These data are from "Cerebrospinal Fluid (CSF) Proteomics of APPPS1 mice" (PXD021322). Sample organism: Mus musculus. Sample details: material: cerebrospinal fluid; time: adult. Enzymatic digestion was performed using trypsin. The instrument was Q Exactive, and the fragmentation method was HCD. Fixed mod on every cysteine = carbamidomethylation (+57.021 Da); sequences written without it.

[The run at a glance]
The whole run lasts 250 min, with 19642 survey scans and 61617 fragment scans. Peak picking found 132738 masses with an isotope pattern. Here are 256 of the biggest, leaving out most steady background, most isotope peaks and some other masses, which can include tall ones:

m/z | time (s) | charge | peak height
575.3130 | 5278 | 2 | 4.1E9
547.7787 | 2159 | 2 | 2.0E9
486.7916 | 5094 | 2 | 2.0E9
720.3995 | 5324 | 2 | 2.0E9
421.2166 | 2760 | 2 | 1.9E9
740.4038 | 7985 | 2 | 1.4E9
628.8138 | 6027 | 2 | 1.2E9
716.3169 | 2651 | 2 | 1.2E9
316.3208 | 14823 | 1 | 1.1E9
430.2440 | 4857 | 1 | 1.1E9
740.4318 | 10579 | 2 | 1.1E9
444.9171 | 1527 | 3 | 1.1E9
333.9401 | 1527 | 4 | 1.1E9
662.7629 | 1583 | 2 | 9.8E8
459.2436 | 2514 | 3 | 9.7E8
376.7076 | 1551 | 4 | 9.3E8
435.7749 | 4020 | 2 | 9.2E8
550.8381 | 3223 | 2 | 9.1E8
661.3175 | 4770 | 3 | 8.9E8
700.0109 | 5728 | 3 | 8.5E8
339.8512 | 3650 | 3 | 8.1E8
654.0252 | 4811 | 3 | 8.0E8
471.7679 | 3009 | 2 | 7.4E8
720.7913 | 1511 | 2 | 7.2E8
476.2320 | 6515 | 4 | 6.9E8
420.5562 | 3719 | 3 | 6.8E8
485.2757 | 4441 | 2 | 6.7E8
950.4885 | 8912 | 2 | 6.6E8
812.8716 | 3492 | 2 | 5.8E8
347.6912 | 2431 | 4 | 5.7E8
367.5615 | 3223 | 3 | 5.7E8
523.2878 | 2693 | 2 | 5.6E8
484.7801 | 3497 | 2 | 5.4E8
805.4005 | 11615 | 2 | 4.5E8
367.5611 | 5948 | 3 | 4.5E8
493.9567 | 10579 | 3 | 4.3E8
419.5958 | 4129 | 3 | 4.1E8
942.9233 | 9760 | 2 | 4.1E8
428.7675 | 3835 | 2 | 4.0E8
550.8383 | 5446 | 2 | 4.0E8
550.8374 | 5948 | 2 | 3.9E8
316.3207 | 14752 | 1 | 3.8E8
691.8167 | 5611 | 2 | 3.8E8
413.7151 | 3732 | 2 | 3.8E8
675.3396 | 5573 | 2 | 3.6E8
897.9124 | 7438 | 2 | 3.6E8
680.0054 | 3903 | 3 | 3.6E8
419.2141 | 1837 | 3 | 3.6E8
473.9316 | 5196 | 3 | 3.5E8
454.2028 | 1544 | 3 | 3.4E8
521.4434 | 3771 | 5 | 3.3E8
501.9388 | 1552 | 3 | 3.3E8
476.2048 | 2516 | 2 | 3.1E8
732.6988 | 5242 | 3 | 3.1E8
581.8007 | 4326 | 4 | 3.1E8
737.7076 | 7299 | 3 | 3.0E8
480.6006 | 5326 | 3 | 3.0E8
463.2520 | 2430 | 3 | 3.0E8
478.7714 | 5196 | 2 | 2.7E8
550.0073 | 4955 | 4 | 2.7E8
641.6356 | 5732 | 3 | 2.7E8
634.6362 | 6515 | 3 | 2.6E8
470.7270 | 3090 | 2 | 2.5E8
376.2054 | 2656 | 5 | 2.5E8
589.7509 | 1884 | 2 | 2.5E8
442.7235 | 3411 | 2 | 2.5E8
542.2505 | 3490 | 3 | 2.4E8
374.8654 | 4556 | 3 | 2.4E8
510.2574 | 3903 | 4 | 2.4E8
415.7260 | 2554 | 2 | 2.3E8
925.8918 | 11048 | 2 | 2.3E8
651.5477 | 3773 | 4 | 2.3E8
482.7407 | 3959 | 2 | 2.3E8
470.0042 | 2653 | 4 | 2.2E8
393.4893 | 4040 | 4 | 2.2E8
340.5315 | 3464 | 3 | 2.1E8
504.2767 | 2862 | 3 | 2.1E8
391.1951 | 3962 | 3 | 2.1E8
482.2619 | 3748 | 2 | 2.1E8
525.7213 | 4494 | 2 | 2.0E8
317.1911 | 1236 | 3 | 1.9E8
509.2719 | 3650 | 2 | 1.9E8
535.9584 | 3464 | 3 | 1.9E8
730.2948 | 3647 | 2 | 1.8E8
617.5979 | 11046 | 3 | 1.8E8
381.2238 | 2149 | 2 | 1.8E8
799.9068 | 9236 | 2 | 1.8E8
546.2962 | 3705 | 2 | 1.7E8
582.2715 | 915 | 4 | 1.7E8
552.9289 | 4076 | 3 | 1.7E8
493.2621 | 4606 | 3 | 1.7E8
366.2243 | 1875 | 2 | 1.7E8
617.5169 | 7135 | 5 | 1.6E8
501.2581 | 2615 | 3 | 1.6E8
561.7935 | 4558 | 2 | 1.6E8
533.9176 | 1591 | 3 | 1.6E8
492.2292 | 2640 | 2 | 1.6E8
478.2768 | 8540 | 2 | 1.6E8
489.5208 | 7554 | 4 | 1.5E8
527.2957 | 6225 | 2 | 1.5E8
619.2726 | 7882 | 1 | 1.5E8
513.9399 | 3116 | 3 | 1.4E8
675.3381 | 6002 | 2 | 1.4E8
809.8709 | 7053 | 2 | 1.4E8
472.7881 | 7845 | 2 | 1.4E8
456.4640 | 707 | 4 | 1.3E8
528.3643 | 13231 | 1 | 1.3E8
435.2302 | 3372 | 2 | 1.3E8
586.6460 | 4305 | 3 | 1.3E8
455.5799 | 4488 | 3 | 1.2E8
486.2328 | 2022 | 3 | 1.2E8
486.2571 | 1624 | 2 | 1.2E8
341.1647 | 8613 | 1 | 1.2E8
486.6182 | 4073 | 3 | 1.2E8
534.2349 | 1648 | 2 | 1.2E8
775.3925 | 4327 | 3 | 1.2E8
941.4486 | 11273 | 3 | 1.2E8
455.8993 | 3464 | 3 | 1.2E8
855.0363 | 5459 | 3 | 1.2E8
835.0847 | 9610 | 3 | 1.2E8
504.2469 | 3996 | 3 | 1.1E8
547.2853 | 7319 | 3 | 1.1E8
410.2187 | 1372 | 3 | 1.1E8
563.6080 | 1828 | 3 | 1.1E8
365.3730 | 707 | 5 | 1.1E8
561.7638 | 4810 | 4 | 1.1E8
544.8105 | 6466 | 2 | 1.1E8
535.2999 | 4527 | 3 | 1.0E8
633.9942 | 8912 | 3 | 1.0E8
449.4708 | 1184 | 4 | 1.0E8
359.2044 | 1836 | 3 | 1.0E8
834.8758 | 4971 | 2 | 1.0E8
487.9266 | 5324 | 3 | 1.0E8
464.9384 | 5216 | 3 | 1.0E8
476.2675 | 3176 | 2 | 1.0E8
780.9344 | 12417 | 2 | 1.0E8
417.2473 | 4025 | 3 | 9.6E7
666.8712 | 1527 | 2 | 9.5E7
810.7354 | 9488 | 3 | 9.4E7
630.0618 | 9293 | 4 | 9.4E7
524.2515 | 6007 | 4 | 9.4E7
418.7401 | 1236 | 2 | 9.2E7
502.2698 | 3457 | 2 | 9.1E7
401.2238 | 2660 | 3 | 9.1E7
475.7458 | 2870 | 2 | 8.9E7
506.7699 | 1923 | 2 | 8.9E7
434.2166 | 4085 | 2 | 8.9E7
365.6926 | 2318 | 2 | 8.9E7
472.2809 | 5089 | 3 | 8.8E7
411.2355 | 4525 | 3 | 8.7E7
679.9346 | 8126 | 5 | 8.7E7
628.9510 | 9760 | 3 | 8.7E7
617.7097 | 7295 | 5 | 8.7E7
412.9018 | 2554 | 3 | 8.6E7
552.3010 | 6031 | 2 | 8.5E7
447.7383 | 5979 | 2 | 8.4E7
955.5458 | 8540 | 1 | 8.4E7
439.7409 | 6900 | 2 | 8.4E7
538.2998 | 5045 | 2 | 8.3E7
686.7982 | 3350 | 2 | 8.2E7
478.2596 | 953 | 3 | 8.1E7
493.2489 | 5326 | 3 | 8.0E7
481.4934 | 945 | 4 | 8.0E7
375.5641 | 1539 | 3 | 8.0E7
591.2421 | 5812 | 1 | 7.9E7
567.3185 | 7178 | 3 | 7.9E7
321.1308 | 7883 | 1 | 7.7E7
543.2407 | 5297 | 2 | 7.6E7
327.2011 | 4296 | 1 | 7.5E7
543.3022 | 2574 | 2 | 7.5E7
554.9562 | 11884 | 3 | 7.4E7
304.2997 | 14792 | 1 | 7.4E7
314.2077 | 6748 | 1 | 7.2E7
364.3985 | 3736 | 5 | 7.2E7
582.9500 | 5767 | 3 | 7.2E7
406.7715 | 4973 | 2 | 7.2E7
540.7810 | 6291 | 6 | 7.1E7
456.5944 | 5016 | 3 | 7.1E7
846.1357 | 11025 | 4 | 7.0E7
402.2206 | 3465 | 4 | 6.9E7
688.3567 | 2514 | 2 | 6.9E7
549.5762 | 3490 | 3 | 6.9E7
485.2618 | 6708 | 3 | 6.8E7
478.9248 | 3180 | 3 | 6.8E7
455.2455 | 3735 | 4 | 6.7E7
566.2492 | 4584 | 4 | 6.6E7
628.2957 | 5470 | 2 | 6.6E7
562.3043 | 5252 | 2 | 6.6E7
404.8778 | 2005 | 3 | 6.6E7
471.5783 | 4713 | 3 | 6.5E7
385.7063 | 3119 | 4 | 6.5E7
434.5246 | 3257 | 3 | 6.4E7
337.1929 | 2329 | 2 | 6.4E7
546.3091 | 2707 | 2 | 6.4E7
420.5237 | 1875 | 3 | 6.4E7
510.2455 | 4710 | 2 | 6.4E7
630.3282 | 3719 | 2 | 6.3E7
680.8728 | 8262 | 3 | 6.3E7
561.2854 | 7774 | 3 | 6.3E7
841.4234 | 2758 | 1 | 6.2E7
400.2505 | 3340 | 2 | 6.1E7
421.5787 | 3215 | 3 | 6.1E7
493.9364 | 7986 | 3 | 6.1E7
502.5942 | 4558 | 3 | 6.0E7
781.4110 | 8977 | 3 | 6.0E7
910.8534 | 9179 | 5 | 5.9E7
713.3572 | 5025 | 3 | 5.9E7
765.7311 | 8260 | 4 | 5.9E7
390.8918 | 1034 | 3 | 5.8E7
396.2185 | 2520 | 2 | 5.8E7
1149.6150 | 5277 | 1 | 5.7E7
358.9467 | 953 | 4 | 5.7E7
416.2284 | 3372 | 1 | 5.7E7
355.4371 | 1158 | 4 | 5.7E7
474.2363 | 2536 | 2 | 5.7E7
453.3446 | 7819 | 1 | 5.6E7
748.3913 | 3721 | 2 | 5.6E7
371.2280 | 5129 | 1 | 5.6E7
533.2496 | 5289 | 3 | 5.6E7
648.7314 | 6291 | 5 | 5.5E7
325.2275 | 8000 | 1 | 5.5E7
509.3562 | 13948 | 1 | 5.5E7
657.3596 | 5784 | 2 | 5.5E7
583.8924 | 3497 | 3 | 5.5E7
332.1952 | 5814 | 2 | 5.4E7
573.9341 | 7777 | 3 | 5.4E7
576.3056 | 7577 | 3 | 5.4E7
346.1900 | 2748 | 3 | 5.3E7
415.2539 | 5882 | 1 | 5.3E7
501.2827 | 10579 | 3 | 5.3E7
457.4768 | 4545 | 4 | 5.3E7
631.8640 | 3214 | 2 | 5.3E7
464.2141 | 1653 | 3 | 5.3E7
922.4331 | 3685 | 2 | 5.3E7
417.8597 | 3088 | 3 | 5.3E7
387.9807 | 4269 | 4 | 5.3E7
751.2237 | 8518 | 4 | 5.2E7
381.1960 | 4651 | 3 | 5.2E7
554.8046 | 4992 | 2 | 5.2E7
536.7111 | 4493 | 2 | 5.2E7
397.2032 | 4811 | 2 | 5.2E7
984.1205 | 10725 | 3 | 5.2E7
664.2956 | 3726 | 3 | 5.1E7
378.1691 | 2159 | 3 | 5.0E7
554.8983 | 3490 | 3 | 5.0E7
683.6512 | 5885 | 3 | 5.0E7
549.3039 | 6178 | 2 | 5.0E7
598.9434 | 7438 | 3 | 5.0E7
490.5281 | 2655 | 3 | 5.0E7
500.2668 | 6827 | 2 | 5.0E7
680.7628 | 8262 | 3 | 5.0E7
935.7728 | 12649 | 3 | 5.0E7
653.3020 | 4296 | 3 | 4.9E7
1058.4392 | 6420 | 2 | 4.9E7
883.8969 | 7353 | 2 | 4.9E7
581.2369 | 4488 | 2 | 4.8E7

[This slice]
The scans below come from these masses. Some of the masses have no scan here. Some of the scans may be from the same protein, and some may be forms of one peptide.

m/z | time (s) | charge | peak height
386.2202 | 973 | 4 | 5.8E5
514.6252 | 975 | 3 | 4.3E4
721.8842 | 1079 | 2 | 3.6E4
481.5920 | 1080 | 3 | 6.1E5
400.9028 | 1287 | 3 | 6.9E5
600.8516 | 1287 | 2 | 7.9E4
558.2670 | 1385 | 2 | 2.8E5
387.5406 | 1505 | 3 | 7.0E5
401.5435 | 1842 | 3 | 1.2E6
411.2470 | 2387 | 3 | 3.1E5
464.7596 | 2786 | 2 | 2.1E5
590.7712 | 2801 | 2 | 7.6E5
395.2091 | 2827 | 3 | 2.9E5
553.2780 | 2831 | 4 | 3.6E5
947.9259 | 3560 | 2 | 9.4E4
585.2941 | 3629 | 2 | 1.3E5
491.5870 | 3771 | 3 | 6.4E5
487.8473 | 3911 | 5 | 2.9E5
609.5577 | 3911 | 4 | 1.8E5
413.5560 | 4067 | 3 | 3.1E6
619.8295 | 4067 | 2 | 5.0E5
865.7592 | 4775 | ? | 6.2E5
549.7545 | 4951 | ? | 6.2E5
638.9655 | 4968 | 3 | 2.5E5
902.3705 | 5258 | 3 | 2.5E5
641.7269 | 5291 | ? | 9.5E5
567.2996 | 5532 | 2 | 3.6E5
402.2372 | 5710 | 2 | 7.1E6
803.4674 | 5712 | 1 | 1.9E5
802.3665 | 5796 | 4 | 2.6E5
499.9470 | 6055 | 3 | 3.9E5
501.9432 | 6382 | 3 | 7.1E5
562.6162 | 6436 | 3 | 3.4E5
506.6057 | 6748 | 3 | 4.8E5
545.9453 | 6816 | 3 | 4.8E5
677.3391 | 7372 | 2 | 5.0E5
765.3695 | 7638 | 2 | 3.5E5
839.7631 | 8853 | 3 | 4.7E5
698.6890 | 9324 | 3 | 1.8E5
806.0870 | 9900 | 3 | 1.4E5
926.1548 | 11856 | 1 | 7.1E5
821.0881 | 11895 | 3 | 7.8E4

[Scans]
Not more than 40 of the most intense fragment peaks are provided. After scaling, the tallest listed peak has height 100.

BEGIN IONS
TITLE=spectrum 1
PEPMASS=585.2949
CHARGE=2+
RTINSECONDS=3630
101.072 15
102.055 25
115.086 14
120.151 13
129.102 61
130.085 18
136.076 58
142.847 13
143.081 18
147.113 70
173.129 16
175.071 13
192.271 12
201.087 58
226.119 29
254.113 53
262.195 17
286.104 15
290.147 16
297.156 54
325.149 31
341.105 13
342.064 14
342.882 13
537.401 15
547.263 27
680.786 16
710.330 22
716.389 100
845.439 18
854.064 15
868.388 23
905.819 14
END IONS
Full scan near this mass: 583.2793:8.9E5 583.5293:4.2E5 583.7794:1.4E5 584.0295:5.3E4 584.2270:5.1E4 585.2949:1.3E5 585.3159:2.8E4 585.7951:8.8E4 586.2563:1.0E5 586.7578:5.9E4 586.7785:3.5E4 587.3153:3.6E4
Interpreted peaks:
147.113  y1+
716.389  y7+
845.439  y8+
254.113  b3+
325.149  b4+
129.102  y1-H2O+
130.085  y1-NH3+
226.119  a3+
297.156  a4+
101.072  immonium Q
102.055  immonium E
Candidate peptides:
- [Gln->pyro-Glu]-QAAAEGVQEGVK - strong
Source protein: Unique cartilage matrix-associated protein (Ucma, Q14BU0)

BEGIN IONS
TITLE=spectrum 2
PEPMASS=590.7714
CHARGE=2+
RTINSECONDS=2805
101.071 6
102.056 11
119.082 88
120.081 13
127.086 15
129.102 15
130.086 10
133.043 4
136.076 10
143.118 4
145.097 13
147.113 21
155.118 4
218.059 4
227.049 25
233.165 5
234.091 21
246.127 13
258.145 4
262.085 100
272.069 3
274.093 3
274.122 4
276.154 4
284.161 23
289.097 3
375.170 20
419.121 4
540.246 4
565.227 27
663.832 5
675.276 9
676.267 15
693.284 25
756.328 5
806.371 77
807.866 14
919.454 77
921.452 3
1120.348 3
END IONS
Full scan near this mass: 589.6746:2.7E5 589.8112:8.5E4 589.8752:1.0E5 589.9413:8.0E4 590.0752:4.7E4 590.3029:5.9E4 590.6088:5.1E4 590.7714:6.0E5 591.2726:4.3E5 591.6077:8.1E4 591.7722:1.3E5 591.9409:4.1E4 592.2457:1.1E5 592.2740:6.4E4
Interpreted peaks:
147.113  y1+
276.154  y2+
565.227  y4+
693.284  y5+
806.371  y6+
919.454  y7+
540.246  y8++
262.085  b2+
375.170  b3+
129.102  y1-H2O+
130.086  y1-NH3+
258.145  y2-H2O+
675.276  y5-H2O+
234.091  a2+
246.127  internal-CI-CO
274.122  internal-CI
289.097  internal-QC
419.121  internal-CEE
101.071  immonium Q
102.056  immonium E
133.043  immonium C(cam)
Candidate peptides:
- TCILQCEEK - very strong
Source protein: Prepronociceptin (Pnoc, Q64387)

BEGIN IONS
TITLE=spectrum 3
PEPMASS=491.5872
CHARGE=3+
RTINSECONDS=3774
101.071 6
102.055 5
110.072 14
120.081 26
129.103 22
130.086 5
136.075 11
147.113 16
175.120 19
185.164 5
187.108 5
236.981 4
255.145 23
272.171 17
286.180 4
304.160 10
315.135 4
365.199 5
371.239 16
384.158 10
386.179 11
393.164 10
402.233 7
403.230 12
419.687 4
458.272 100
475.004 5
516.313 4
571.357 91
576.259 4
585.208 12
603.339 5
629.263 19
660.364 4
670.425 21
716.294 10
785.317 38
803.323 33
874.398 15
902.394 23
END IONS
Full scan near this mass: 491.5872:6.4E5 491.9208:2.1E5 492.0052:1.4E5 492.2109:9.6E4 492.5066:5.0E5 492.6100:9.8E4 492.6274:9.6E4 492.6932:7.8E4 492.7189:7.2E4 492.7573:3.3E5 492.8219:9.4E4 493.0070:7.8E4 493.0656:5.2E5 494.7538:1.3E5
Interpreted peaks:
175.120  y1+
272.171  y2+
371.239  y3+
458.272  y4+
571.357  y5+
286.180  y5++
670.425  y6+
386.179  b3+
629.263  b6+
315.135  b6++
716.294  b7+
803.323  b8+
902.394  b9+
255.145  y2-NH3+
785.317  b8-H2O+
393.164  b8-H2O++
874.398  a9+
187.108  internal-SV
Candidate peptides:
- NRN[Deamidated]GADSSVLSVPR - moderate
- N[Deamidated]RNGADSSVLSVPR - very weak
Source protein: Kunitz-type protease inhibitor 2 (Spint2, Q9WU03)

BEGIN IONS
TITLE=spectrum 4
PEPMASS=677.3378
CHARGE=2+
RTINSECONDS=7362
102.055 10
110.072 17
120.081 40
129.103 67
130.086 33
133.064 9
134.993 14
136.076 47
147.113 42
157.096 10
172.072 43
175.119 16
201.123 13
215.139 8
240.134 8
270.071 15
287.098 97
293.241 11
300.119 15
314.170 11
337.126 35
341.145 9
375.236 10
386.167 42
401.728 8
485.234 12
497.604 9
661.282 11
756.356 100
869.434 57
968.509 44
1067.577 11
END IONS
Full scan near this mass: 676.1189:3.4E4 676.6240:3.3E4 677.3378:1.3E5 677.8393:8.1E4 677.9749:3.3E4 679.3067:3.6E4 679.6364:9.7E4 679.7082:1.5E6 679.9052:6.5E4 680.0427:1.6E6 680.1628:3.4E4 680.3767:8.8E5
Interpreted peaks:
147.113  y1+
756.356  y6+
869.434  y7+
968.509  y8+
1067.577  y9+
172.072  b2+
287.098  b3+
386.167  b4+
485.234  b5+
129.103  y1-H2O+
130.086  y1-NH3+
270.071  b3-NH3+
300.119  internal-PSD
314.170  internal-DVV
120.081  immonium F
136.076  immonium Y
Candidate peptides:
- NGDVVIPSDYFK - very strong
Source protein: Neogenin (Neo1, P97798)

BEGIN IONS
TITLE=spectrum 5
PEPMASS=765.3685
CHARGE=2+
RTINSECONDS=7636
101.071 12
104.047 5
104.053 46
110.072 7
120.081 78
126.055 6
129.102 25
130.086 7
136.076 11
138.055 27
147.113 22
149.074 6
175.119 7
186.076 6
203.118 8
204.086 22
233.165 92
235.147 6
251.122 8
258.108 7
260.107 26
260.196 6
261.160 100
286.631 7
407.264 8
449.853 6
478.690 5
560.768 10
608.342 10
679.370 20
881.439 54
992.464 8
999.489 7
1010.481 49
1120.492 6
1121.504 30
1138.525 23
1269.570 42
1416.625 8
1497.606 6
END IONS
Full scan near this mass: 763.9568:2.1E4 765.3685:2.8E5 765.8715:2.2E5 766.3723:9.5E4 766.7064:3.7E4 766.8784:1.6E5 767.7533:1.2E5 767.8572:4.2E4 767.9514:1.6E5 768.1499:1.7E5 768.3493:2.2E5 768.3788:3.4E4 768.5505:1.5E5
Interpreted peaks:
147.113  y1+
260.196  y2+
407.264  y3+
608.342  y5+
679.370  y6+
881.439  y8+
1010.481  y9+
1138.525  y10+
1269.570  y11+
1416.625  y12+
261.160  b2+
129.102  y1-H2O+
130.086  y1-NH3+
992.464  y9-H2O+
1121.504  y10-NH3+
560.768  y10-H2O++
233.165  a2+
258.108  internal-QE
260.107  internal-MQ
101.071  immonium Q
104.053  immonium M
120.081  immonium F
Candidate peptides:
- IFMQESDASNFLK - very strong
Source protein: Unique cartilage matrix-associated protein (Ucma, Q14BU0)

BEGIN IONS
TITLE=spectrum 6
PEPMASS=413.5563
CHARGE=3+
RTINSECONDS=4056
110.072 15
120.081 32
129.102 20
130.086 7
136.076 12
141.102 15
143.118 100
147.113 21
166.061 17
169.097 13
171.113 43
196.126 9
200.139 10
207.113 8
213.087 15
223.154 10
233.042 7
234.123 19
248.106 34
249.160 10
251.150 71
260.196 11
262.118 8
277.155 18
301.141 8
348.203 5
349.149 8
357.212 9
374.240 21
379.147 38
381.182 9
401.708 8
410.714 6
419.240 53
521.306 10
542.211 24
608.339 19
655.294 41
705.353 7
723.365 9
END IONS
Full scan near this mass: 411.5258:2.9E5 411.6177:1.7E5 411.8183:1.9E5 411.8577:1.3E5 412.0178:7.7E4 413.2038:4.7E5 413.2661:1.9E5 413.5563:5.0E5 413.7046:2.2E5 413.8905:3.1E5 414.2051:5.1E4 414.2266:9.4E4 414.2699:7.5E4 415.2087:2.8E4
Interpreted peaks:
147.113  y1+
260.196  y2+
374.240  y3+
521.306  y4+
608.339  y5+
723.365  y6+
410.714  y7++
251.150  b2+
348.203  b3+
419.240  b4+
129.102  y1-H2O+
130.086  y1-NH3+
357.212  y3-NH3+
705.353  y6-H2O+
401.708  y7-H2O++
223.154  a2+
349.149  internal-SFN
110.072  immonium H
120.081  immonium F
Candidate peptides:
- LHPAPDSFNLK - very strong
Source protein: Prepronociceptin (Pnoc, Q64387)

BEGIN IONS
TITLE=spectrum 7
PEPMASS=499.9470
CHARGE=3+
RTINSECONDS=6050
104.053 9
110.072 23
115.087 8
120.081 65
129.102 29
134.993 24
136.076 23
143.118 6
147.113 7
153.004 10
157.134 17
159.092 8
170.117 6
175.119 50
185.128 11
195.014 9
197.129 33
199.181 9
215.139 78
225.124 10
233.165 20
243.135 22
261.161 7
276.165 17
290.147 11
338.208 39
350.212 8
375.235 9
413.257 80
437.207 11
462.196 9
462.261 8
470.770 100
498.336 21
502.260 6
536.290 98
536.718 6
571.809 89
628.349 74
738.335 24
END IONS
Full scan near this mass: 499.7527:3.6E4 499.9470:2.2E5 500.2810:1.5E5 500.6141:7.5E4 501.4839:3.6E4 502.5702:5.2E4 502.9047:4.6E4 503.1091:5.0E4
Interpreted peaks:
175.119  y1+
498.336  y4+
413.257  y7++
470.770  y8++
536.290  y9++
571.809  y10++
628.349  y11++
243.135  b2+
462.261  y8-NH3++
225.124  b2-H2O+
338.208  b3-H2O+
215.139  a2+
157.134  internal-LA-CO
185.128  internal-LA
104.053  immonium M
Candidate peptides:
- EILAMN[Deamidated]GNRPILR - very strong
Source protein: Adipocyte enhancer-binding protein 1 (Aebp1, Q640N1)

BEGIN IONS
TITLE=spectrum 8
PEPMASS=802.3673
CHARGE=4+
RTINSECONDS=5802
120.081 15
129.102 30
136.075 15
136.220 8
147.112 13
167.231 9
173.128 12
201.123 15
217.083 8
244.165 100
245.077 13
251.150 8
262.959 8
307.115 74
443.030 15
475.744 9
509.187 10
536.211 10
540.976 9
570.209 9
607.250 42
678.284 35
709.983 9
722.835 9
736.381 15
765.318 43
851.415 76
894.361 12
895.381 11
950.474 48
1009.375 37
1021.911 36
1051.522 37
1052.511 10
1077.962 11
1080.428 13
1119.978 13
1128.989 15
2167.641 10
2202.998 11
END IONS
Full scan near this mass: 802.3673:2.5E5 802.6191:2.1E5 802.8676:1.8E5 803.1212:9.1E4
Interpreted peaks: no ion series assigned
Candidate peptides: none found

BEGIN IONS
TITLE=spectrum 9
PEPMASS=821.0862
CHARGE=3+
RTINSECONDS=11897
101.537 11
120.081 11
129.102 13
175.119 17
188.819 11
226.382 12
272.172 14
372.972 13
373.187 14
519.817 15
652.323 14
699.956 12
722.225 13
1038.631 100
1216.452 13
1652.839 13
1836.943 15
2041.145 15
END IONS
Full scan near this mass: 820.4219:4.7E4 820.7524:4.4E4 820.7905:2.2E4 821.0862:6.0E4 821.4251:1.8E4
Interpreted peaks:
175.119  y1+
272.172  y2+
1038.631  y9+
519.817  y9++
722.225  b6+
373.187  internal-PFQ
120.081  immonium F
Candidate peptides:
- CEGSQCPFQLTLPTLTIQLPR with an M+2 precursor - weak
Source protein: Fibroleukin (Fgl2, P12804), if the peptide is right

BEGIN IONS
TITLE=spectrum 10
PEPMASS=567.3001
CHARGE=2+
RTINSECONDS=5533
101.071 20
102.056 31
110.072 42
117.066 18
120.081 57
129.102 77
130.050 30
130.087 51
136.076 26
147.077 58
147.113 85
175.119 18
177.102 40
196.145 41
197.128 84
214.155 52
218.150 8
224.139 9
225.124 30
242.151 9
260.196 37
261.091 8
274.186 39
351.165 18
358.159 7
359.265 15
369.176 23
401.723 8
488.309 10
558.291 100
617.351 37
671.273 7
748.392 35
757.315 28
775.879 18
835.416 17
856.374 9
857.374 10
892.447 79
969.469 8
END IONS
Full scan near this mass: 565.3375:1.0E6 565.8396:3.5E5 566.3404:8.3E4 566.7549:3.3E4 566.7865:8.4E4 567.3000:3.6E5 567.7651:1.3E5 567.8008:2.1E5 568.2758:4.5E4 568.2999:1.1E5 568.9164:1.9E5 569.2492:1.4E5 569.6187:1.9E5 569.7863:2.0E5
Interpreted peaks:
147.113  y1+
260.196  y2+
359.265  y3+
488.309  y4+
617.351  y5+
748.392  y6+
835.416  y7+
892.447  y8+
242.151  b2+
129.102  y1-H2O+
130.087  y1-NH3+
224.139  b2-H2O+
225.124  b2-NH3+
369.176  b4-NH3+
757.315  b7-H2O+
857.374  b8-NH3+
969.469  b9-H2O+
101.071  a1+
214.155  a2+
558.291  precursor-H2O++
261.091  internal-ME
358.159  internal-EEV
102.056  immonium E
Candidate peptides:
- QLGSMEEVLK - very strong
Source protein: Fibroleukin (Fgl2, P12804)

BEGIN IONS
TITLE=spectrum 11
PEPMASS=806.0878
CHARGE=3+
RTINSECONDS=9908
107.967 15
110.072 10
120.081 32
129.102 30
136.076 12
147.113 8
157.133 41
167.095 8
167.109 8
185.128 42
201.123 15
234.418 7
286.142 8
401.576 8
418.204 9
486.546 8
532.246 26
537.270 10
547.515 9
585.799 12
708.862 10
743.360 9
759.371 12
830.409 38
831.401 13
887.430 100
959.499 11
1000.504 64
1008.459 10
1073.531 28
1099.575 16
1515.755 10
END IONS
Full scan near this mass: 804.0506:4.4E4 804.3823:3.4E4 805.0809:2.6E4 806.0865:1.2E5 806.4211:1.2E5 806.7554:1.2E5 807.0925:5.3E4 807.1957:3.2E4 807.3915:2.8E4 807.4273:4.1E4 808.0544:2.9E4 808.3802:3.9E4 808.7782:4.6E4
Interpreted peaks:
418.204  y4+
532.246  y5+
759.371  y7+
830.409  y8+
887.430  y9+
1000.504  y10+
1099.575  y11+
185.128  b2+
831.401  b7+
959.499  b8+
1073.531  b9+
537.270  b9++
585.799  b10++
708.862  b12++
157.133  a2+
201.123  internal-IS
120.081  immonium F
Candidate peptides:
- AIISWMEKNPFVLGANLNGGER - very strong
Source protein: Adipocyte enhancer-binding protein 1 (Aebp1, Q640N1)

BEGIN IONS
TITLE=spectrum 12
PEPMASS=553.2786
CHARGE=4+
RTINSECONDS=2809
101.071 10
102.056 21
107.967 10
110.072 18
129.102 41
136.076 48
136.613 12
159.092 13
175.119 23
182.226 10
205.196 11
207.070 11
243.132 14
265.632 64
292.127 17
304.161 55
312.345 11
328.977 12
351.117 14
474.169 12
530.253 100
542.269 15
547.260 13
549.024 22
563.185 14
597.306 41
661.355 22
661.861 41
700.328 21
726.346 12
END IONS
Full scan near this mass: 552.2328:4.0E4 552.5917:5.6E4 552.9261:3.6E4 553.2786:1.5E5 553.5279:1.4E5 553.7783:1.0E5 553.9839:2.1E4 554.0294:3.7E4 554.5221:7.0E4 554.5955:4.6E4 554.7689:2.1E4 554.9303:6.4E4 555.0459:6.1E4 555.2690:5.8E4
Interpreted peaks:
175.119  y1+
304.161  y2+
530.253  y4+
265.632  y4++
597.306  b9++
661.355  b10++
549.024  precursor-NH3++++
102.056  immonium E
159.092  immonium W
Candidate peptides:
- RLWPERPEEKTEEPEER - strong
Source protein: Adipocyte enhancer-binding protein 1 (Aebp1, Q640N1)

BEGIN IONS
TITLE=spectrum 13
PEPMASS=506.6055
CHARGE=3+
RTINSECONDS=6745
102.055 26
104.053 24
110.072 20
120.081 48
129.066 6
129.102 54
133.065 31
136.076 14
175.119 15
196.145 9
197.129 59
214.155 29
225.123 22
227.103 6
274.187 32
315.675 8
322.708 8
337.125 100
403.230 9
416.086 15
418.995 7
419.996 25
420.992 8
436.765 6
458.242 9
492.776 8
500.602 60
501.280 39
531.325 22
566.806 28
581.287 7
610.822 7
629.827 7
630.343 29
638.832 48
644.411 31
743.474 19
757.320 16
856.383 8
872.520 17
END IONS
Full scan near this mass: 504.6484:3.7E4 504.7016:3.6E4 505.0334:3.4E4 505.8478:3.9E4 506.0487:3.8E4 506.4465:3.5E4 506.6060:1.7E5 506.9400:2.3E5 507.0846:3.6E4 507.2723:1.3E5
Relative to scan 10, the neutral mass is about 384.21 Da heavier. Moved by the same mass: that scan's y1+ to 531.325 (y4+ here), y2+ to 644.411 (y5+ here), y3+ to 743.474 (y6+ here), y4+ to 872.520 (y7+ here).
Interpreted peaks:
175.119  y1+
274.187  y2+
403.230  y3+
531.325  y4+
644.411  y5+
322.708  y5++
743.474  y6+
872.520  y7+
436.765  y7++
501.280  y8++
566.806  y9++
638.832  y11++
492.776  y8-NH3++
629.827  y11-H2O++
225.123  b2-NH3+
757.320  b7-H2O+
856.383  b8-H2O+
214.155  a2+
500.602  precursor-H2O+++
102.055  immonium E
104.053  immonium M
Candidate peptides:
- QLGSMEEVLKEVR - very strong
Source protein: Fibroleukin (Fgl2, P12804)

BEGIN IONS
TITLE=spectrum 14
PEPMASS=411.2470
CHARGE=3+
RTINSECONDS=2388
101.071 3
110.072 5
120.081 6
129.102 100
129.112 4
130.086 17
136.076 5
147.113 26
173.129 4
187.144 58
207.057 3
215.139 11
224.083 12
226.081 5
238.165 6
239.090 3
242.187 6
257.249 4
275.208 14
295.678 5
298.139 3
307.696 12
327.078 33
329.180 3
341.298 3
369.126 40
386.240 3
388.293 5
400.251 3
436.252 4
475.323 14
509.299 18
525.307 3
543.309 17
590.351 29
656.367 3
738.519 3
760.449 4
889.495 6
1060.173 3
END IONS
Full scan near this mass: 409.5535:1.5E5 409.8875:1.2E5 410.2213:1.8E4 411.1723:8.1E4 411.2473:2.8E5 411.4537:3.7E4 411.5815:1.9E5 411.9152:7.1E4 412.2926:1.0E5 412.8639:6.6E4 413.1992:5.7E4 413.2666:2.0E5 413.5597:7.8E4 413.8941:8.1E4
Interpreted peaks:
147.113  y1+
275.208  y2+
388.293  y3+
475.323  y4+
238.165  y4++
590.351  y5+
295.678  y5++
760.449  y7+
889.495  y8+
509.299  y9++
215.139  b2+
543.309  b5+
129.102  y1-H2O+
130.086  y1-NH3+
436.252  y8-H2O++
525.307  b5-H2O+
187.144  a2+
242.187  internal-LK
329.180  internal-KEA
Candidate peptides:
- TLKEAVDSLKK - very strong
Source protein: Fibroleukin (Fgl2, P12804)

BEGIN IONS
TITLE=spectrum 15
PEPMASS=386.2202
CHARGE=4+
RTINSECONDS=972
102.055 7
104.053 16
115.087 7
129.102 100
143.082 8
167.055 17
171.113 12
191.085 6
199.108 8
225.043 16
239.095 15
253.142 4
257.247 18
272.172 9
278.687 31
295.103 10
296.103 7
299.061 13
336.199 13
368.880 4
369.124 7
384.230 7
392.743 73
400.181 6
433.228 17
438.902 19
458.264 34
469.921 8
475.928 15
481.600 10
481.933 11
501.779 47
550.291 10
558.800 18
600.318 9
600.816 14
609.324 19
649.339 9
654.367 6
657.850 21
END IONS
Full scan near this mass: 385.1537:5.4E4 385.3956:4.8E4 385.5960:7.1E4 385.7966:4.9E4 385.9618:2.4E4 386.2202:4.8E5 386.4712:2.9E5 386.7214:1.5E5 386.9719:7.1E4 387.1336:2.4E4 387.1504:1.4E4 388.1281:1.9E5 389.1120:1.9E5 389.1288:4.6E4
Interpreted peaks:
272.172  y2+
278.687  y4++
336.199  y5++
392.743  y6++
458.264  y7++
501.779  y8++
558.800  y9++
609.324  y10++
657.850  y11++
438.902  y11+++
481.600  y12+++
654.367  y5-NH3+
384.230  y6-NH3++
550.291  y9-NH3++
600.318  y10-H2O++
600.816  y10-NH3++
649.339  y11-NH3++
171.113  internal-PT-CO
199.108  internal-PT
400.181  internal-PTNS
104.053  immonium M
481.933  y12+++ isotope
Candidate peptides:
- VKPTNSMIDRKPR - very strong
Source protein: Neural cell adhesion molecule L1 (L1cam, P11627)

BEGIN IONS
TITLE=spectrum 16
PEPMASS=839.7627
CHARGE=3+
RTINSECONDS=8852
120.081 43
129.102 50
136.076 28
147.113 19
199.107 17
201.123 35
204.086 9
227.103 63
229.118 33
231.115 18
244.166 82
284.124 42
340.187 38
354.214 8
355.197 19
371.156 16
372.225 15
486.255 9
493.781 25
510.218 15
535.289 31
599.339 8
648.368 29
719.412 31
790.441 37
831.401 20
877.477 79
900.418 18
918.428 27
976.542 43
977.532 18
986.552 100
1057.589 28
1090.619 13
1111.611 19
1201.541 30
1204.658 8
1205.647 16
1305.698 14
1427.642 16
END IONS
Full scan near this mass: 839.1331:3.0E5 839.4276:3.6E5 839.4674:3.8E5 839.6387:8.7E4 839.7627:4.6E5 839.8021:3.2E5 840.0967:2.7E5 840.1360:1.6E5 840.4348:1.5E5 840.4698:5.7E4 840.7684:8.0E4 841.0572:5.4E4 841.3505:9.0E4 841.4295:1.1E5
Interpreted peaks:
147.113  y1+
244.166  y2+
372.225  y3+
535.289  y4+
648.368  y5+
719.412  y6+
790.441  y7+
877.477  y8+
976.542  y9+
231.115  b2+
831.401  b9+
918.428  b10+
1201.541  b13+
1427.642  b15+
129.102  y1-H2O+
354.214  y3-H2O+
355.197  y3-NH3+
900.418  b10-H2O+
199.107  internal-PE-CO
201.123  internal-LS
227.103  internal-PE
284.124  internal-PAD
340.187  internal-PEL
371.156  internal-SPAD
510.218  internal-PADPE
136.076  immonium Y
Candidate peptides:
- VMASGSGQLSPADPELVSAALYQPK with an M+1 precursor - very strong
Source protein: Prepronociceptin (Pnoc, Q64387)

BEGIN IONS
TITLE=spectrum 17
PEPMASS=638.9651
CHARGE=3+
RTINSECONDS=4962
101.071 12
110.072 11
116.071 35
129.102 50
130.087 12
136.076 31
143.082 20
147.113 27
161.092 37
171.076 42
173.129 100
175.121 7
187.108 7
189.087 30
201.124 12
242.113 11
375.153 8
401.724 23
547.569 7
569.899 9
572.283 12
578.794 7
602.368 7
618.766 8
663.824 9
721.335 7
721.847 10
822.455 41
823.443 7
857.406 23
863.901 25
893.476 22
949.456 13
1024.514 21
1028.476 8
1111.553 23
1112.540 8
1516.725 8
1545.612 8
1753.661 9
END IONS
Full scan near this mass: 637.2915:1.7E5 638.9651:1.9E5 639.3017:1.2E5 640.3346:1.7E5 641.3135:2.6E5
Interpreted peaks:
175.121  y1+
602.368  y5+
822.455  y7+
893.476  y8+
1024.514  y9+
1111.553  y10+
663.824  y13++
721.335  y14++
863.901  y17++
189.087  b2+
375.153  b4+
171.076  b2-H2O+
242.113  b3-H2O+
161.092  a2+
136.076  immonium Y
Candidate peptides:
- STADVDSGASMAGYADLKR - very strong
Source protein: Coiled-coil domain-containing protein 126 (Ccdc126, Q8BIS8)

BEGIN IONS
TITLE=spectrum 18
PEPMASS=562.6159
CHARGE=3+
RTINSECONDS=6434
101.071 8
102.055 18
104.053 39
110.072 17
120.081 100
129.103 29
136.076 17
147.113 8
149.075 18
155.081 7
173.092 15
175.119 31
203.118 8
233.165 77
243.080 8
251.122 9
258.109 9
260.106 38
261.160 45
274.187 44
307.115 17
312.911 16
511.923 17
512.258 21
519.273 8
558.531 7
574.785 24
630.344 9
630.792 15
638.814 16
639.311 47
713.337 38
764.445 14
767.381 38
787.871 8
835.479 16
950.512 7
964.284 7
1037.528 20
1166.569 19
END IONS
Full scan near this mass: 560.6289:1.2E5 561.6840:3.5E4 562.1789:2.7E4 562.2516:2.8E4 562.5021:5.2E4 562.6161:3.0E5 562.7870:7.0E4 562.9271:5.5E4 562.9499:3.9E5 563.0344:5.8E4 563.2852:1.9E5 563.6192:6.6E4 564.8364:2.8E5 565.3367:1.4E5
Against scan 5, this peptide measures about 156.10 Da heavier. The peaks in common include scan 5's b2+. Shifted by that mass: that scan's y5+ to 764.445 (y6+ here), y6+ to 835.479 (y7+ here), y8+ to 1037.528 (y9+ here), y9+ to 1166.569 (y10+ here).
Interpreted peaks:
175.119  y1+
764.445  y6+
835.479  y7+
950.512  y8+
1037.528  y9+
519.273  y9++
1166.569  y10+
713.337  y12++
261.160  b2+
574.785  y10-H2O++
638.814  y11-H2O++
639.311  y11-NH3++
233.165  a2+
258.109  internal-QE
260.106  internal-MQ
101.071  immonium Q
102.055  immonium E
104.053  immonium M
120.081  immonium F
Candidate peptides:
- IFMQESDASNFLKR - very strong
Source protein: Unique cartilage matrix-associated protein (Ucma, Q14BU0)

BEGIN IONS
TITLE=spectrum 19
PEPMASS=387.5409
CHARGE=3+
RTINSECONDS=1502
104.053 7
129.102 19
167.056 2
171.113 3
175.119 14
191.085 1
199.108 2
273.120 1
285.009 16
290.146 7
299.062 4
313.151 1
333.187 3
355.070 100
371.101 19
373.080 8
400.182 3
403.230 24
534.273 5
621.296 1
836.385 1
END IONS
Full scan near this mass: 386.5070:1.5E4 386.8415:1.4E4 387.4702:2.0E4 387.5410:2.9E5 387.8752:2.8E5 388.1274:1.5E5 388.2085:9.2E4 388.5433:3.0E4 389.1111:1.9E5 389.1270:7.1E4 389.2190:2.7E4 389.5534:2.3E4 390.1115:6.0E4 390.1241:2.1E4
Interpreted peaks:
175.119  y1+
290.146  y2+
403.230  y3+
534.273  y4+
621.296  y5+
836.385  y7+
273.120  y2-NH3+
313.151  internal-PTN
400.182  internal-PTNS
104.053  immonium M
Candidate peptides:
- VKPTNSMIDR - very strong
Source protein: Neural cell adhesion molecule L1 (L1cam, P11627)

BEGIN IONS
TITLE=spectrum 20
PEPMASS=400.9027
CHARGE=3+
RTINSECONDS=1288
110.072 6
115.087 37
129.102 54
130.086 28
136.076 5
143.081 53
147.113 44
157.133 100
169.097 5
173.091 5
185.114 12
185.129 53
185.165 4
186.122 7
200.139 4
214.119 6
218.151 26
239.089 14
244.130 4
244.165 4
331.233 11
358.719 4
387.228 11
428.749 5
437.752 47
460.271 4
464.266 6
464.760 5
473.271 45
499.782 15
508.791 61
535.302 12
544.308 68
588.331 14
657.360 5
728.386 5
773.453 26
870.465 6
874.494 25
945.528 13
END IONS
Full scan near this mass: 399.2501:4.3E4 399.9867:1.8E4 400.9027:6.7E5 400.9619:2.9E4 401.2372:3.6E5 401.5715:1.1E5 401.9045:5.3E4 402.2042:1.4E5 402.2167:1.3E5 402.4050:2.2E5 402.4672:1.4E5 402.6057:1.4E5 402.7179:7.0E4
Interpreted peaks:
147.113  y1+
218.151  y2+
331.233  y3+
460.271  y4+
588.331  y5+
358.719  y6++
773.453  y7+
387.228  y7++
874.494  y8+
437.752  y8++
945.528  y9+
473.271  y9++
508.791  y10++
544.308  y11++
185.129  b2+
870.465  b9+
129.102  y1-H2O+
130.086  y1-NH3+
200.139  y2-H2O+
428.749  y8-H2O++
464.266  y9-H2O++
464.760  y9-NH3++
499.782  y10-H2O++
535.302  y11-H2O++
157.133  a2+
115.087  internal-AA-CO
143.081  internal-AA
173.091  internal-AT
186.122  internal-GK
214.119  internal-AAA
244.130  internal-AAT
Candidate peptides:
- LAAATGKQELAK - very strong
Source protein: Somatostatin (Sst, P60041)

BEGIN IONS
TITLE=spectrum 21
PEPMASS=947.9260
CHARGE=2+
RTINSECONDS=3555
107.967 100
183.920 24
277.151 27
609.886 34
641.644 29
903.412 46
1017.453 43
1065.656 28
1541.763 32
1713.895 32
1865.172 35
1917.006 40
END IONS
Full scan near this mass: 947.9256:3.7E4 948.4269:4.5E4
Interpreted peaks:
903.412  y8+
1017.453  y9+
277.151  b2+
Candidate peptides:
- YITQENENPNSDDISR - weak
Source protein: Follistatin-related protein 5 (Fstl5, Q8BFR2), if the peptide is right

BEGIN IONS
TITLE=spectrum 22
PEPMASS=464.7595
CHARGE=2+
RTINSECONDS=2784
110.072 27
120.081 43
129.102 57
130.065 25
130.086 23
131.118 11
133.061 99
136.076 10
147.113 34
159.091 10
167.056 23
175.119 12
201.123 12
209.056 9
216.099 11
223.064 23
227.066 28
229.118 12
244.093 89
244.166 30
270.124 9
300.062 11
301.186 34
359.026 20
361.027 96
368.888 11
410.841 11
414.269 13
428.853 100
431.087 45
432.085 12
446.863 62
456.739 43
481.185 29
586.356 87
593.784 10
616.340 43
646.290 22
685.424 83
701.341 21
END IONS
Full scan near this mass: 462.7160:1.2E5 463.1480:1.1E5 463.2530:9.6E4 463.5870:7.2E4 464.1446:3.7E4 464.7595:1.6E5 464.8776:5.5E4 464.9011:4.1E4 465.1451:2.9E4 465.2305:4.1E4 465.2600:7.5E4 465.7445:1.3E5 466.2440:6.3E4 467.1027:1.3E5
Interpreted peaks:
147.113  y1+
244.166  y2+
301.186  y3+
414.269  y4+
586.356  y6+
685.424  y7+
244.093  b2+
129.102  y1-H2O+
130.086  y1-NH3+
227.066  b2-NH3+
216.099  a2+
Candidate peptides:
- DQVATLGPK - very strong
Source protein: Adherens junction-associated protein 1 (Ajap1, A2ALI5)

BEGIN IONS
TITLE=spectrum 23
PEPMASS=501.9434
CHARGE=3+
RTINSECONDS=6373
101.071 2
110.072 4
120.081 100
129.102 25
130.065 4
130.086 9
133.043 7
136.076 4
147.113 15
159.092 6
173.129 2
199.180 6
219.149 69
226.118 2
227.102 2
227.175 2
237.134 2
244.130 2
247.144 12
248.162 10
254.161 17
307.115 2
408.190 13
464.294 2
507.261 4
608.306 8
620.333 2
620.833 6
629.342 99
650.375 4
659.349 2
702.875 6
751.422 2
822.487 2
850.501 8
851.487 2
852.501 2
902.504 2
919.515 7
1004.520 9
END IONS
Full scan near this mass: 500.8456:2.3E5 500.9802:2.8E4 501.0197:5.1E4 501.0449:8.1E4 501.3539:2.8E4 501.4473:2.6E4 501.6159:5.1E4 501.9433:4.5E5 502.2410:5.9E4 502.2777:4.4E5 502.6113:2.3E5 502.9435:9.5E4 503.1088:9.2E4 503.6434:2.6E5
Interpreted peaks:
147.113  y1+
248.162  y2+
408.190  y3+
507.261  y4+
608.306  y5+
1004.520  y8+
629.342  y10++
702.875  y11++
247.144  b2+
129.102  y1-H2O+
130.086  y1-NH3+
620.333  y10-H2O++
620.833  y10-NH3++
219.149  a2+
254.161  internal-PR
464.294  internal-PRPL
650.375  internal-PRPLW
751.422  internal-PRPLWT
120.081  immonium F
133.043  immonium C(cam)
159.092  immonium W
Candidate peptides:
- VFPRPLWTVCTK - very strong
Source protein: Prepronociceptin (Pnoc, Q64387)

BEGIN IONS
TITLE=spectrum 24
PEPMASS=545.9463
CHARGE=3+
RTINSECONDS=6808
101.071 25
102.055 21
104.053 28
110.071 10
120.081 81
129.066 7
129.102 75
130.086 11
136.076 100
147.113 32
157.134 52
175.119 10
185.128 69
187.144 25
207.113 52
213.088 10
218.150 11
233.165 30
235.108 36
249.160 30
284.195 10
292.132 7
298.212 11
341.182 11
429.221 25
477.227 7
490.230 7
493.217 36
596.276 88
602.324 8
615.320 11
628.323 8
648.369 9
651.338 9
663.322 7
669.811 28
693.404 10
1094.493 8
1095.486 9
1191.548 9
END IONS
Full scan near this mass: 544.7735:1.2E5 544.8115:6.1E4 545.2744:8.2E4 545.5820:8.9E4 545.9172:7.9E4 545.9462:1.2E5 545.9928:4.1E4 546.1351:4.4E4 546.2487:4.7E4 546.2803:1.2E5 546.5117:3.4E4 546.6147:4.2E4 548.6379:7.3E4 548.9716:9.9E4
Interpreted peaks:
147.113  y1+
218.150  y2+
1094.493  y9+
1191.548  y10+
596.276  y10++
669.811  y11++
185.128  b2+
298.212  b3+
129.102  y1-H2O+
130.086  y1-NH3+
157.134  a2+
341.182  internal-PDK
102.055  immonium E
120.081  immonium F
Candidate peptides:
- LALFPDKSAWCEAK - very strong
Source protein: Neuroblastoma suppressor of tumorigenicity 1 (Nbl1, Q61477)

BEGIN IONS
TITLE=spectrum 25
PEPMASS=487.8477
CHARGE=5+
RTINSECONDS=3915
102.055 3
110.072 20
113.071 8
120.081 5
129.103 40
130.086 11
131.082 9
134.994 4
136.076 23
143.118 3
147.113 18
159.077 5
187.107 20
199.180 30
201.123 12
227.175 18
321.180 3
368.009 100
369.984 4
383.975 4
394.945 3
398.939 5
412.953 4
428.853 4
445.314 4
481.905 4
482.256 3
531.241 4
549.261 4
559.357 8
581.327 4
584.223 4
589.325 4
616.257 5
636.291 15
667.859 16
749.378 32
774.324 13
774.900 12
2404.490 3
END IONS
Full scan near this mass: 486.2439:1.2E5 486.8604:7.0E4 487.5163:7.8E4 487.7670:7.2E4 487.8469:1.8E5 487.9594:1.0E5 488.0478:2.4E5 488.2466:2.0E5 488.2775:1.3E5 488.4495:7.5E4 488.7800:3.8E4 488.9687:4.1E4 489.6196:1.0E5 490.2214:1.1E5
Interpreted peaks:
147.113  y1+
445.314  y4+
559.357  y5+
667.859  y12++
774.900  y14++
159.077  b2+
531.241  b5+
774.324  b7+
129.103  y1-H2O+
130.086  y1-NH3+
131.082  a2+
102.055  immonium E
110.072  immonium H
136.076  immonium Y
Candidate peptides:
- GTDKEQDIDVSSHSYTINGLKK - strong
Source protein: Neogenin (Neo1, P97798)

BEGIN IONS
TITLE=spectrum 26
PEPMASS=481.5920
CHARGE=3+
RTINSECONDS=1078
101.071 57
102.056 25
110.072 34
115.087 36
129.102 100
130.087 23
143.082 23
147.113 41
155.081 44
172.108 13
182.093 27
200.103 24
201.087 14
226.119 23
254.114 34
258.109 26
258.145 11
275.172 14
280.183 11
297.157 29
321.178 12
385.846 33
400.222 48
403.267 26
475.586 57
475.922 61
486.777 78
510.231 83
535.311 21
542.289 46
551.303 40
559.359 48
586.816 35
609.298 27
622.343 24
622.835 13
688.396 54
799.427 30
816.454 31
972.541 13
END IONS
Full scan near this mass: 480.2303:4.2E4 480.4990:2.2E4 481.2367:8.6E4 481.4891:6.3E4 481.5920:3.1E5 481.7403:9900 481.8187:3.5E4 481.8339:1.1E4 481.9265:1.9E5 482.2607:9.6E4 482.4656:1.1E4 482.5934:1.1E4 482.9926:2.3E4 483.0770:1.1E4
Interpreted peaks:
147.113  y1+
275.172  y2+
403.267  y3+
559.359  y5+
280.183  y5++
688.396  y6+
816.454  y7+
972.541  y9+
486.777  y9++
551.303  y10++
586.816  y11++
622.343  y12++
200.103  b2+
129.102  y1-H2O+
130.087  y1-NH3+
258.145  y2-NH3+
799.427  y7-NH3+
400.222  y7-NH3++
542.289  y10-H2O++
182.093  b2-H2O+
254.114  b3-NH3+
510.231  b6-H2O+
609.298  b7-H2O+
101.071  a1+
172.108  a2+
475.586  precursor-H2O+++
475.922  precursor-NH3+++
115.087  internal-AA-CO
143.082  internal-AA
201.087  internal-AE
258.109  internal-QE
102.056  immonium E
Candidate peptides:
- QAAAEGVQEGVKQK - very strong
Source protein: Unique cartilage matrix-associated protein (Ucma, Q14BU0)

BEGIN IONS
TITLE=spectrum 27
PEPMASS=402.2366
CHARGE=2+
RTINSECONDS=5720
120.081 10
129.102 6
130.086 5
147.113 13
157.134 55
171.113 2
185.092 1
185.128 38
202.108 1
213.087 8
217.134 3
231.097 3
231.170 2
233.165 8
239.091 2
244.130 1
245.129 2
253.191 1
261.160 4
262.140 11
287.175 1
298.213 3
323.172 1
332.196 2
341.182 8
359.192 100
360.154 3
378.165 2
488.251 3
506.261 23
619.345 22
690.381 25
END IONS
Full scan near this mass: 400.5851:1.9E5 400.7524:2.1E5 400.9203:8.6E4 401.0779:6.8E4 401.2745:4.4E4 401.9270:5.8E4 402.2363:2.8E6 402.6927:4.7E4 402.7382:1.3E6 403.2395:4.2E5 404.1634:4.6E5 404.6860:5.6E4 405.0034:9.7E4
Relative to scan 24, this peptide measures about 832.36 Da lighter. Recurring here: scan 24's b2+, b3+ and y1+. Shifted by that mass: that scan's y9+ to 262.140 (y2+ here), y10+ to 359.192 (y3+ here).
Interpreted peaks:
147.113  y1+
262.140  y2+
359.192  y3+
506.261  y4+
619.345  y5+
690.381  y6+
185.128  b2+
298.213  b3+
129.102  y1-H2O+
130.086  y1-NH3+
244.130  y2-H2O+
341.182  y3-H2O+
488.251  y4-H2O+
157.134  a2+
185.092  internal-PD-CO
213.087  internal-PD
217.134  internal-FP-CO
233.165  internal-LF-CO
245.129  internal-FP
261.160  internal-LF
332.196  internal-ALF
360.154  internal-FPD
120.081  immonium F
Candidate peptides:
- LALFPDK - very strong
Source protein: Neuroblastoma suppressor of tumorigenicity 1 (Nbl1, Q61477)

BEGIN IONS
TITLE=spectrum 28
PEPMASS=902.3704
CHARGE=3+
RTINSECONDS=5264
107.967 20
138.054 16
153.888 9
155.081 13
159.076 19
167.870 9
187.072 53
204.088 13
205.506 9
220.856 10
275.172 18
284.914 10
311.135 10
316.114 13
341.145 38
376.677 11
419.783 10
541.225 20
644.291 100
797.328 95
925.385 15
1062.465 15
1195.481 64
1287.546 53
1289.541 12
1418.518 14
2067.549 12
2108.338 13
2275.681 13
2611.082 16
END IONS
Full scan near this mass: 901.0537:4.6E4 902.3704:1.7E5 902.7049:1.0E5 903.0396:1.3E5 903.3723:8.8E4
Interpreted peaks:
275.172  y2+
1062.465  y9+
1287.546  y12+
644.291  y12++
925.385  y18++
1195.481  y24++
187.072  b2+
316.114  b3+
541.225  b6+
1418.518  b15+
159.076  a2+
155.081  internal-PG
341.145  internal-PGAD
Candidate peptides:
- DAEPGADAEPGADAEPGADDAEEVEQK with a sodium ion in place of a proton (+21.982 Da) (unlocalised) - weak
Source protein: Prepronociceptin (Pnoc, Q64387), if the peptide is right

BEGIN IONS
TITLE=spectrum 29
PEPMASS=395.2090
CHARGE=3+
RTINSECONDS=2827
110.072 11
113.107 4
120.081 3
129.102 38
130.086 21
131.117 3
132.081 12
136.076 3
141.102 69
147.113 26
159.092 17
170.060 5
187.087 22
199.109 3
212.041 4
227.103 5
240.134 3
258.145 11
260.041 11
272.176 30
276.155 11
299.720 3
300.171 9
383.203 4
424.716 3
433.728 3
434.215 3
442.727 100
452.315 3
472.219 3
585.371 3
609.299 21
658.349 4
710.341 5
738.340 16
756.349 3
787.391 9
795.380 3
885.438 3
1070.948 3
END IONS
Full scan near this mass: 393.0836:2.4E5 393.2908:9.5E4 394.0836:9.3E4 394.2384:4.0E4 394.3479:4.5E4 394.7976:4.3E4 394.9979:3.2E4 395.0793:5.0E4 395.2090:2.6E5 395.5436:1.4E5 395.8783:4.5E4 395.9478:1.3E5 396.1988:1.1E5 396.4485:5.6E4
Interpreted peaks:
147.113  y1+
276.155  y2+
658.349  y5+
787.391  y6+
442.727  y7++
300.171  b2+
129.102  y1-H2O+
130.086  y1-NH3+
258.145  y2-H2O+
434.215  y7-NH3++
272.176  a2+
199.109  internal-PE-CO
227.103  internal-PE
383.203  internal-PER
609.299  internal-PERPE
738.340  internal-PERPEE
159.092  immonium W
Candidate peptides:
- LWPERPEEK - very strong
Source protein: Adipocyte enhancer-binding protein 1 (Aebp1, Q640N1)

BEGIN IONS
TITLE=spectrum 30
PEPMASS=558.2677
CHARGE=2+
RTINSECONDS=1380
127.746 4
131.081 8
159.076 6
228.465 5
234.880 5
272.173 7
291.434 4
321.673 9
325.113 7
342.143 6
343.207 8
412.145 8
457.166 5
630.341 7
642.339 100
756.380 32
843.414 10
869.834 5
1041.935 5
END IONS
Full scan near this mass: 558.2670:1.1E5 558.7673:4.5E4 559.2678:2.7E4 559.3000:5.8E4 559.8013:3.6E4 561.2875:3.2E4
Interpreted peaks:
272.173  y2+
343.207  y3+
642.339  y6+
321.673  y6++
756.380  y7+
843.414  y8+
159.076  b2+
342.143  b4-H2O+
457.166  b5-NH3+
131.081  a2+
Candidate peptides:
- SANSNPAMAPR - very strong
Source protein: Somatostatin (Sst, P60041)

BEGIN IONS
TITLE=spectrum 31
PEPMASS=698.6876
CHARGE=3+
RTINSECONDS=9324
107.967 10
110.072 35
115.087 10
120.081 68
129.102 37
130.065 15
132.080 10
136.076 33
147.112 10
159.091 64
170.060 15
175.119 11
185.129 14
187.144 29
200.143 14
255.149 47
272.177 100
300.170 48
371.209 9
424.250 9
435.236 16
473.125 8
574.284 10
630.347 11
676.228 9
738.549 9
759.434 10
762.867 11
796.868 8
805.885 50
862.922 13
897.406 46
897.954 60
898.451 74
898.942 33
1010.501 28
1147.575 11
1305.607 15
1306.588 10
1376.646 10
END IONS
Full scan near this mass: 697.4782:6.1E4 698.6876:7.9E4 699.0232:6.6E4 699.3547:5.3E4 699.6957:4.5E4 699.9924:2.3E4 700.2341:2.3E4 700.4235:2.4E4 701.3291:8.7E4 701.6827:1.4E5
Interpreted peaks:
175.119  y1+
435.236  y3+
897.406  y7+
1010.501  y8+
1147.575  y9+
574.284  y9++
1305.607  y11+
1376.646  y12+
805.885  y14++
897.954  y16++
300.170  b2+
371.209  b3+
272.177  a2+
185.129  internal-LA
110.072  immonium H
120.081  immonium F
136.076  immonium Y
159.091  immonium W
898.451  y16++ isotope
Candidate peptides:
- WLAISFASAHLTMTEPYR - very strong
Source protein: Adipocyte enhancer-binding protein 1 (Aebp1, Q640N1)

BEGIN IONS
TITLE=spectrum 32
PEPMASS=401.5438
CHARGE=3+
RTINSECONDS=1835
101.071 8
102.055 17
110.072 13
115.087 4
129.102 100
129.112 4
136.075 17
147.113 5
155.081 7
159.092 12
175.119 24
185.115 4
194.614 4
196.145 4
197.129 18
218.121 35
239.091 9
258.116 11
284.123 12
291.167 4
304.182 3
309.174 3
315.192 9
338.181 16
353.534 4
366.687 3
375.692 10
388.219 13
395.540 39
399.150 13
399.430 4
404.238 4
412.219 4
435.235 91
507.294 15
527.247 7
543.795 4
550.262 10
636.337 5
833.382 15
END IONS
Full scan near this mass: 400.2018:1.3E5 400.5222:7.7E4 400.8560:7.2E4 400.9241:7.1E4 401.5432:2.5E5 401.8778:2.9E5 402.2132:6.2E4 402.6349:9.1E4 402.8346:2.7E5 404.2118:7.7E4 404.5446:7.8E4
Interpreted peaks:
175.119  y1+
338.181  y2+
435.235  y3+
218.121  y3++
550.262  y4+
833.382  y7+
507.294  b5-NH3+
636.337  b6-NH3+
375.692  b7-H2O++
101.071  a1+
395.540  precursor-H2O+++
155.081  internal-PG
284.123  internal-PGE
399.150  internal-PGED
412.219  internal-KPGE
102.055  immonium E
129.112  immonium R
136.075  immonium Y
Candidate peptides:
- QLKPGEDPYR - very strong
Source protein: Polypeptide N-acetylgalactosaminyltransferase 16 (Galnt16, Q9JJ61)

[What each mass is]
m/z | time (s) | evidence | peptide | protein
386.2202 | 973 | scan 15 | VKPTNSMIDRKPR | L1cam
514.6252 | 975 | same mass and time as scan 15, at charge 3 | VKPTNSMIDRKPR | L1cam
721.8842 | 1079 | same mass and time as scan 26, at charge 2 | QAAAEGVQEGVKQK | Ucma
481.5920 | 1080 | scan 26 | QAAAEGVQEGVKQK | Ucma
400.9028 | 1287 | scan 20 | LAAATGKQELAK | Sst
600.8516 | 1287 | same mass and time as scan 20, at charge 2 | LAAATGKQELAK | Sst
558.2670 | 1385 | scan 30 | SANSNPAMAPR | Sst
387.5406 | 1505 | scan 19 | VKPTNSMIDR | L1cam
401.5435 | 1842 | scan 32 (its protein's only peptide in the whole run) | QLKPGEDPYR | Galnt16 (rests on one peptide)
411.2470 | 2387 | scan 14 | TLKEAVDSLKK | Fgl2
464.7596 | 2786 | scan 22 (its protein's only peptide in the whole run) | DQVATLGPK | Ajap1 (rests on one peptide)
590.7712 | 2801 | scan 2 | TCILQCEEK | Pnoc
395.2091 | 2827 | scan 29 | LWPERPEEK | Aebp1
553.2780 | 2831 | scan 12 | RLWPERPEEKTEEPEER | Aebp1
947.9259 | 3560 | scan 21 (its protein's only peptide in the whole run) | YITQENENPNSDDISR (uncertain) | Fstl5, if the peptide is right (rests on one peptide)
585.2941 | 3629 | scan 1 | [Gln->pyro-Glu]-QAAAEGVQEGVK | Ucma
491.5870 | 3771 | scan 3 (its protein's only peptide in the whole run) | NRN[Deamidated]GADSSVLSVPR (site uncertain) | Spint2 (rests on one peptide)
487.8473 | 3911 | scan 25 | GTDKEQDIDVSSHSYTINGLKK | Neo1
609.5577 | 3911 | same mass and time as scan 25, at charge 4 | GTDKEQDIDVSSHSYTINGLKK | Neo1
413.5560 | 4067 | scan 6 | LHPAPDSFNLK | Pnoc
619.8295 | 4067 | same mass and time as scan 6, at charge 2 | LHPAPDSFNLK | Pnoc
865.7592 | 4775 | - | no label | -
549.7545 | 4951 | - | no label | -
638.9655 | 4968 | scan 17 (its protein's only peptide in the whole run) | STADVDSGASMAGYADLKR | Ccdc126 (rests on one peptide)
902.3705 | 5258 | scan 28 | DAEPGADAEPGADAEPGADDAEEVEQK + a sodium ion in place of a proton (+21.982 Da) (site open) (only a guess) | Pnoc, if the peptide is right
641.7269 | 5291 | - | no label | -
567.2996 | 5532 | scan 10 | QLGSMEEVLK | Fgl2
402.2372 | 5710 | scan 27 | LALFPDK | Nbl1
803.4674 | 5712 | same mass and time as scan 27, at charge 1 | LALFPDK | Nbl1
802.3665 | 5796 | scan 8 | no label | -
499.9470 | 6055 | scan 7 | EILAMN[Deamidated]GNRPILR | Aebp1
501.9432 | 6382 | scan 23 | VFPRPLWTVCTK | Pnoc
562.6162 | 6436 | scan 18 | IFMQESDASNFLKR | Ucma
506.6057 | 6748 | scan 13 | QLGSMEEVLKEVR | Fgl2
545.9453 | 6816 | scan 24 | LALFPDKSAWCEAK | Nbl1
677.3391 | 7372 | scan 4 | NGDVVIPSDYFK | Neo1
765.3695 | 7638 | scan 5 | IFMQESDASNFLK | Ucma
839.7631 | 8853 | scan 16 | VMASGSGQLSPADPELVSAALYQPK with an M+1 precursor | Pnoc
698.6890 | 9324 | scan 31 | WLAISFASAHLTMTEPYR | Aebp1
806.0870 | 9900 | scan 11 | AIISWMEKNPFVLGANLNGGER | Aebp1
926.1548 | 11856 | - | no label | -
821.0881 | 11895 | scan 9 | CEGSQCPFQLTLPTLTIQLPR with an M+2 precursor (uncertain) | Fgl2, if the peptide is right

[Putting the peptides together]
- Scans 1, 5, 18 and 26: 4 peptides of Unique cartilage matrix-associated protein (Ucma, Q14BU0). These scans cover residues 33-60 of its 138 residues.
- Scans 2, 6, 16 and 23: 4 peptides of Prepronociceptin (Pnoc, Q64387). These scans cover residues 32-88 of its 187 residues. Scan 28 may belong here too.
- Scans 4 and 25: 2 peptides of Neogenin (Neo1, P97798). These scans cover residues 388-399 and 611-632 of its 1492 residues.
- Scans 7, 11, 12, 29 and 31: 5 peptides of Adipocyte enhancer-binding protein 1 (Aebp1, Q640N1). These scans cover residues 261-277, 737-758, 805-822 and 983-995 of its 1128 residues.
- Scans 10, 13 and 14: 3 peptides of Fibroleukin (Fgl2, P12804). These scans cover residues 69-92 of its 432 residues. Scan 9 may belong here too.
- Scans 15 and 19: 2 peptides of Neural cell adhesion molecule L1 (L1cam, P11627). These scans cover residues 228-240 of its 1260 residues.
- Scans 20 and 30: 2 peptides of Somatostatin (Sst, P60041). These scans cover residues 39-50 and 89-99 of its 116 residues.
- Scans 24 and 27: 2 peptides of Neuroblastoma suppressor of tumorigenicity 1 (Nbl1, Q61477). These scans cover residues 24-37 of its 178 residues.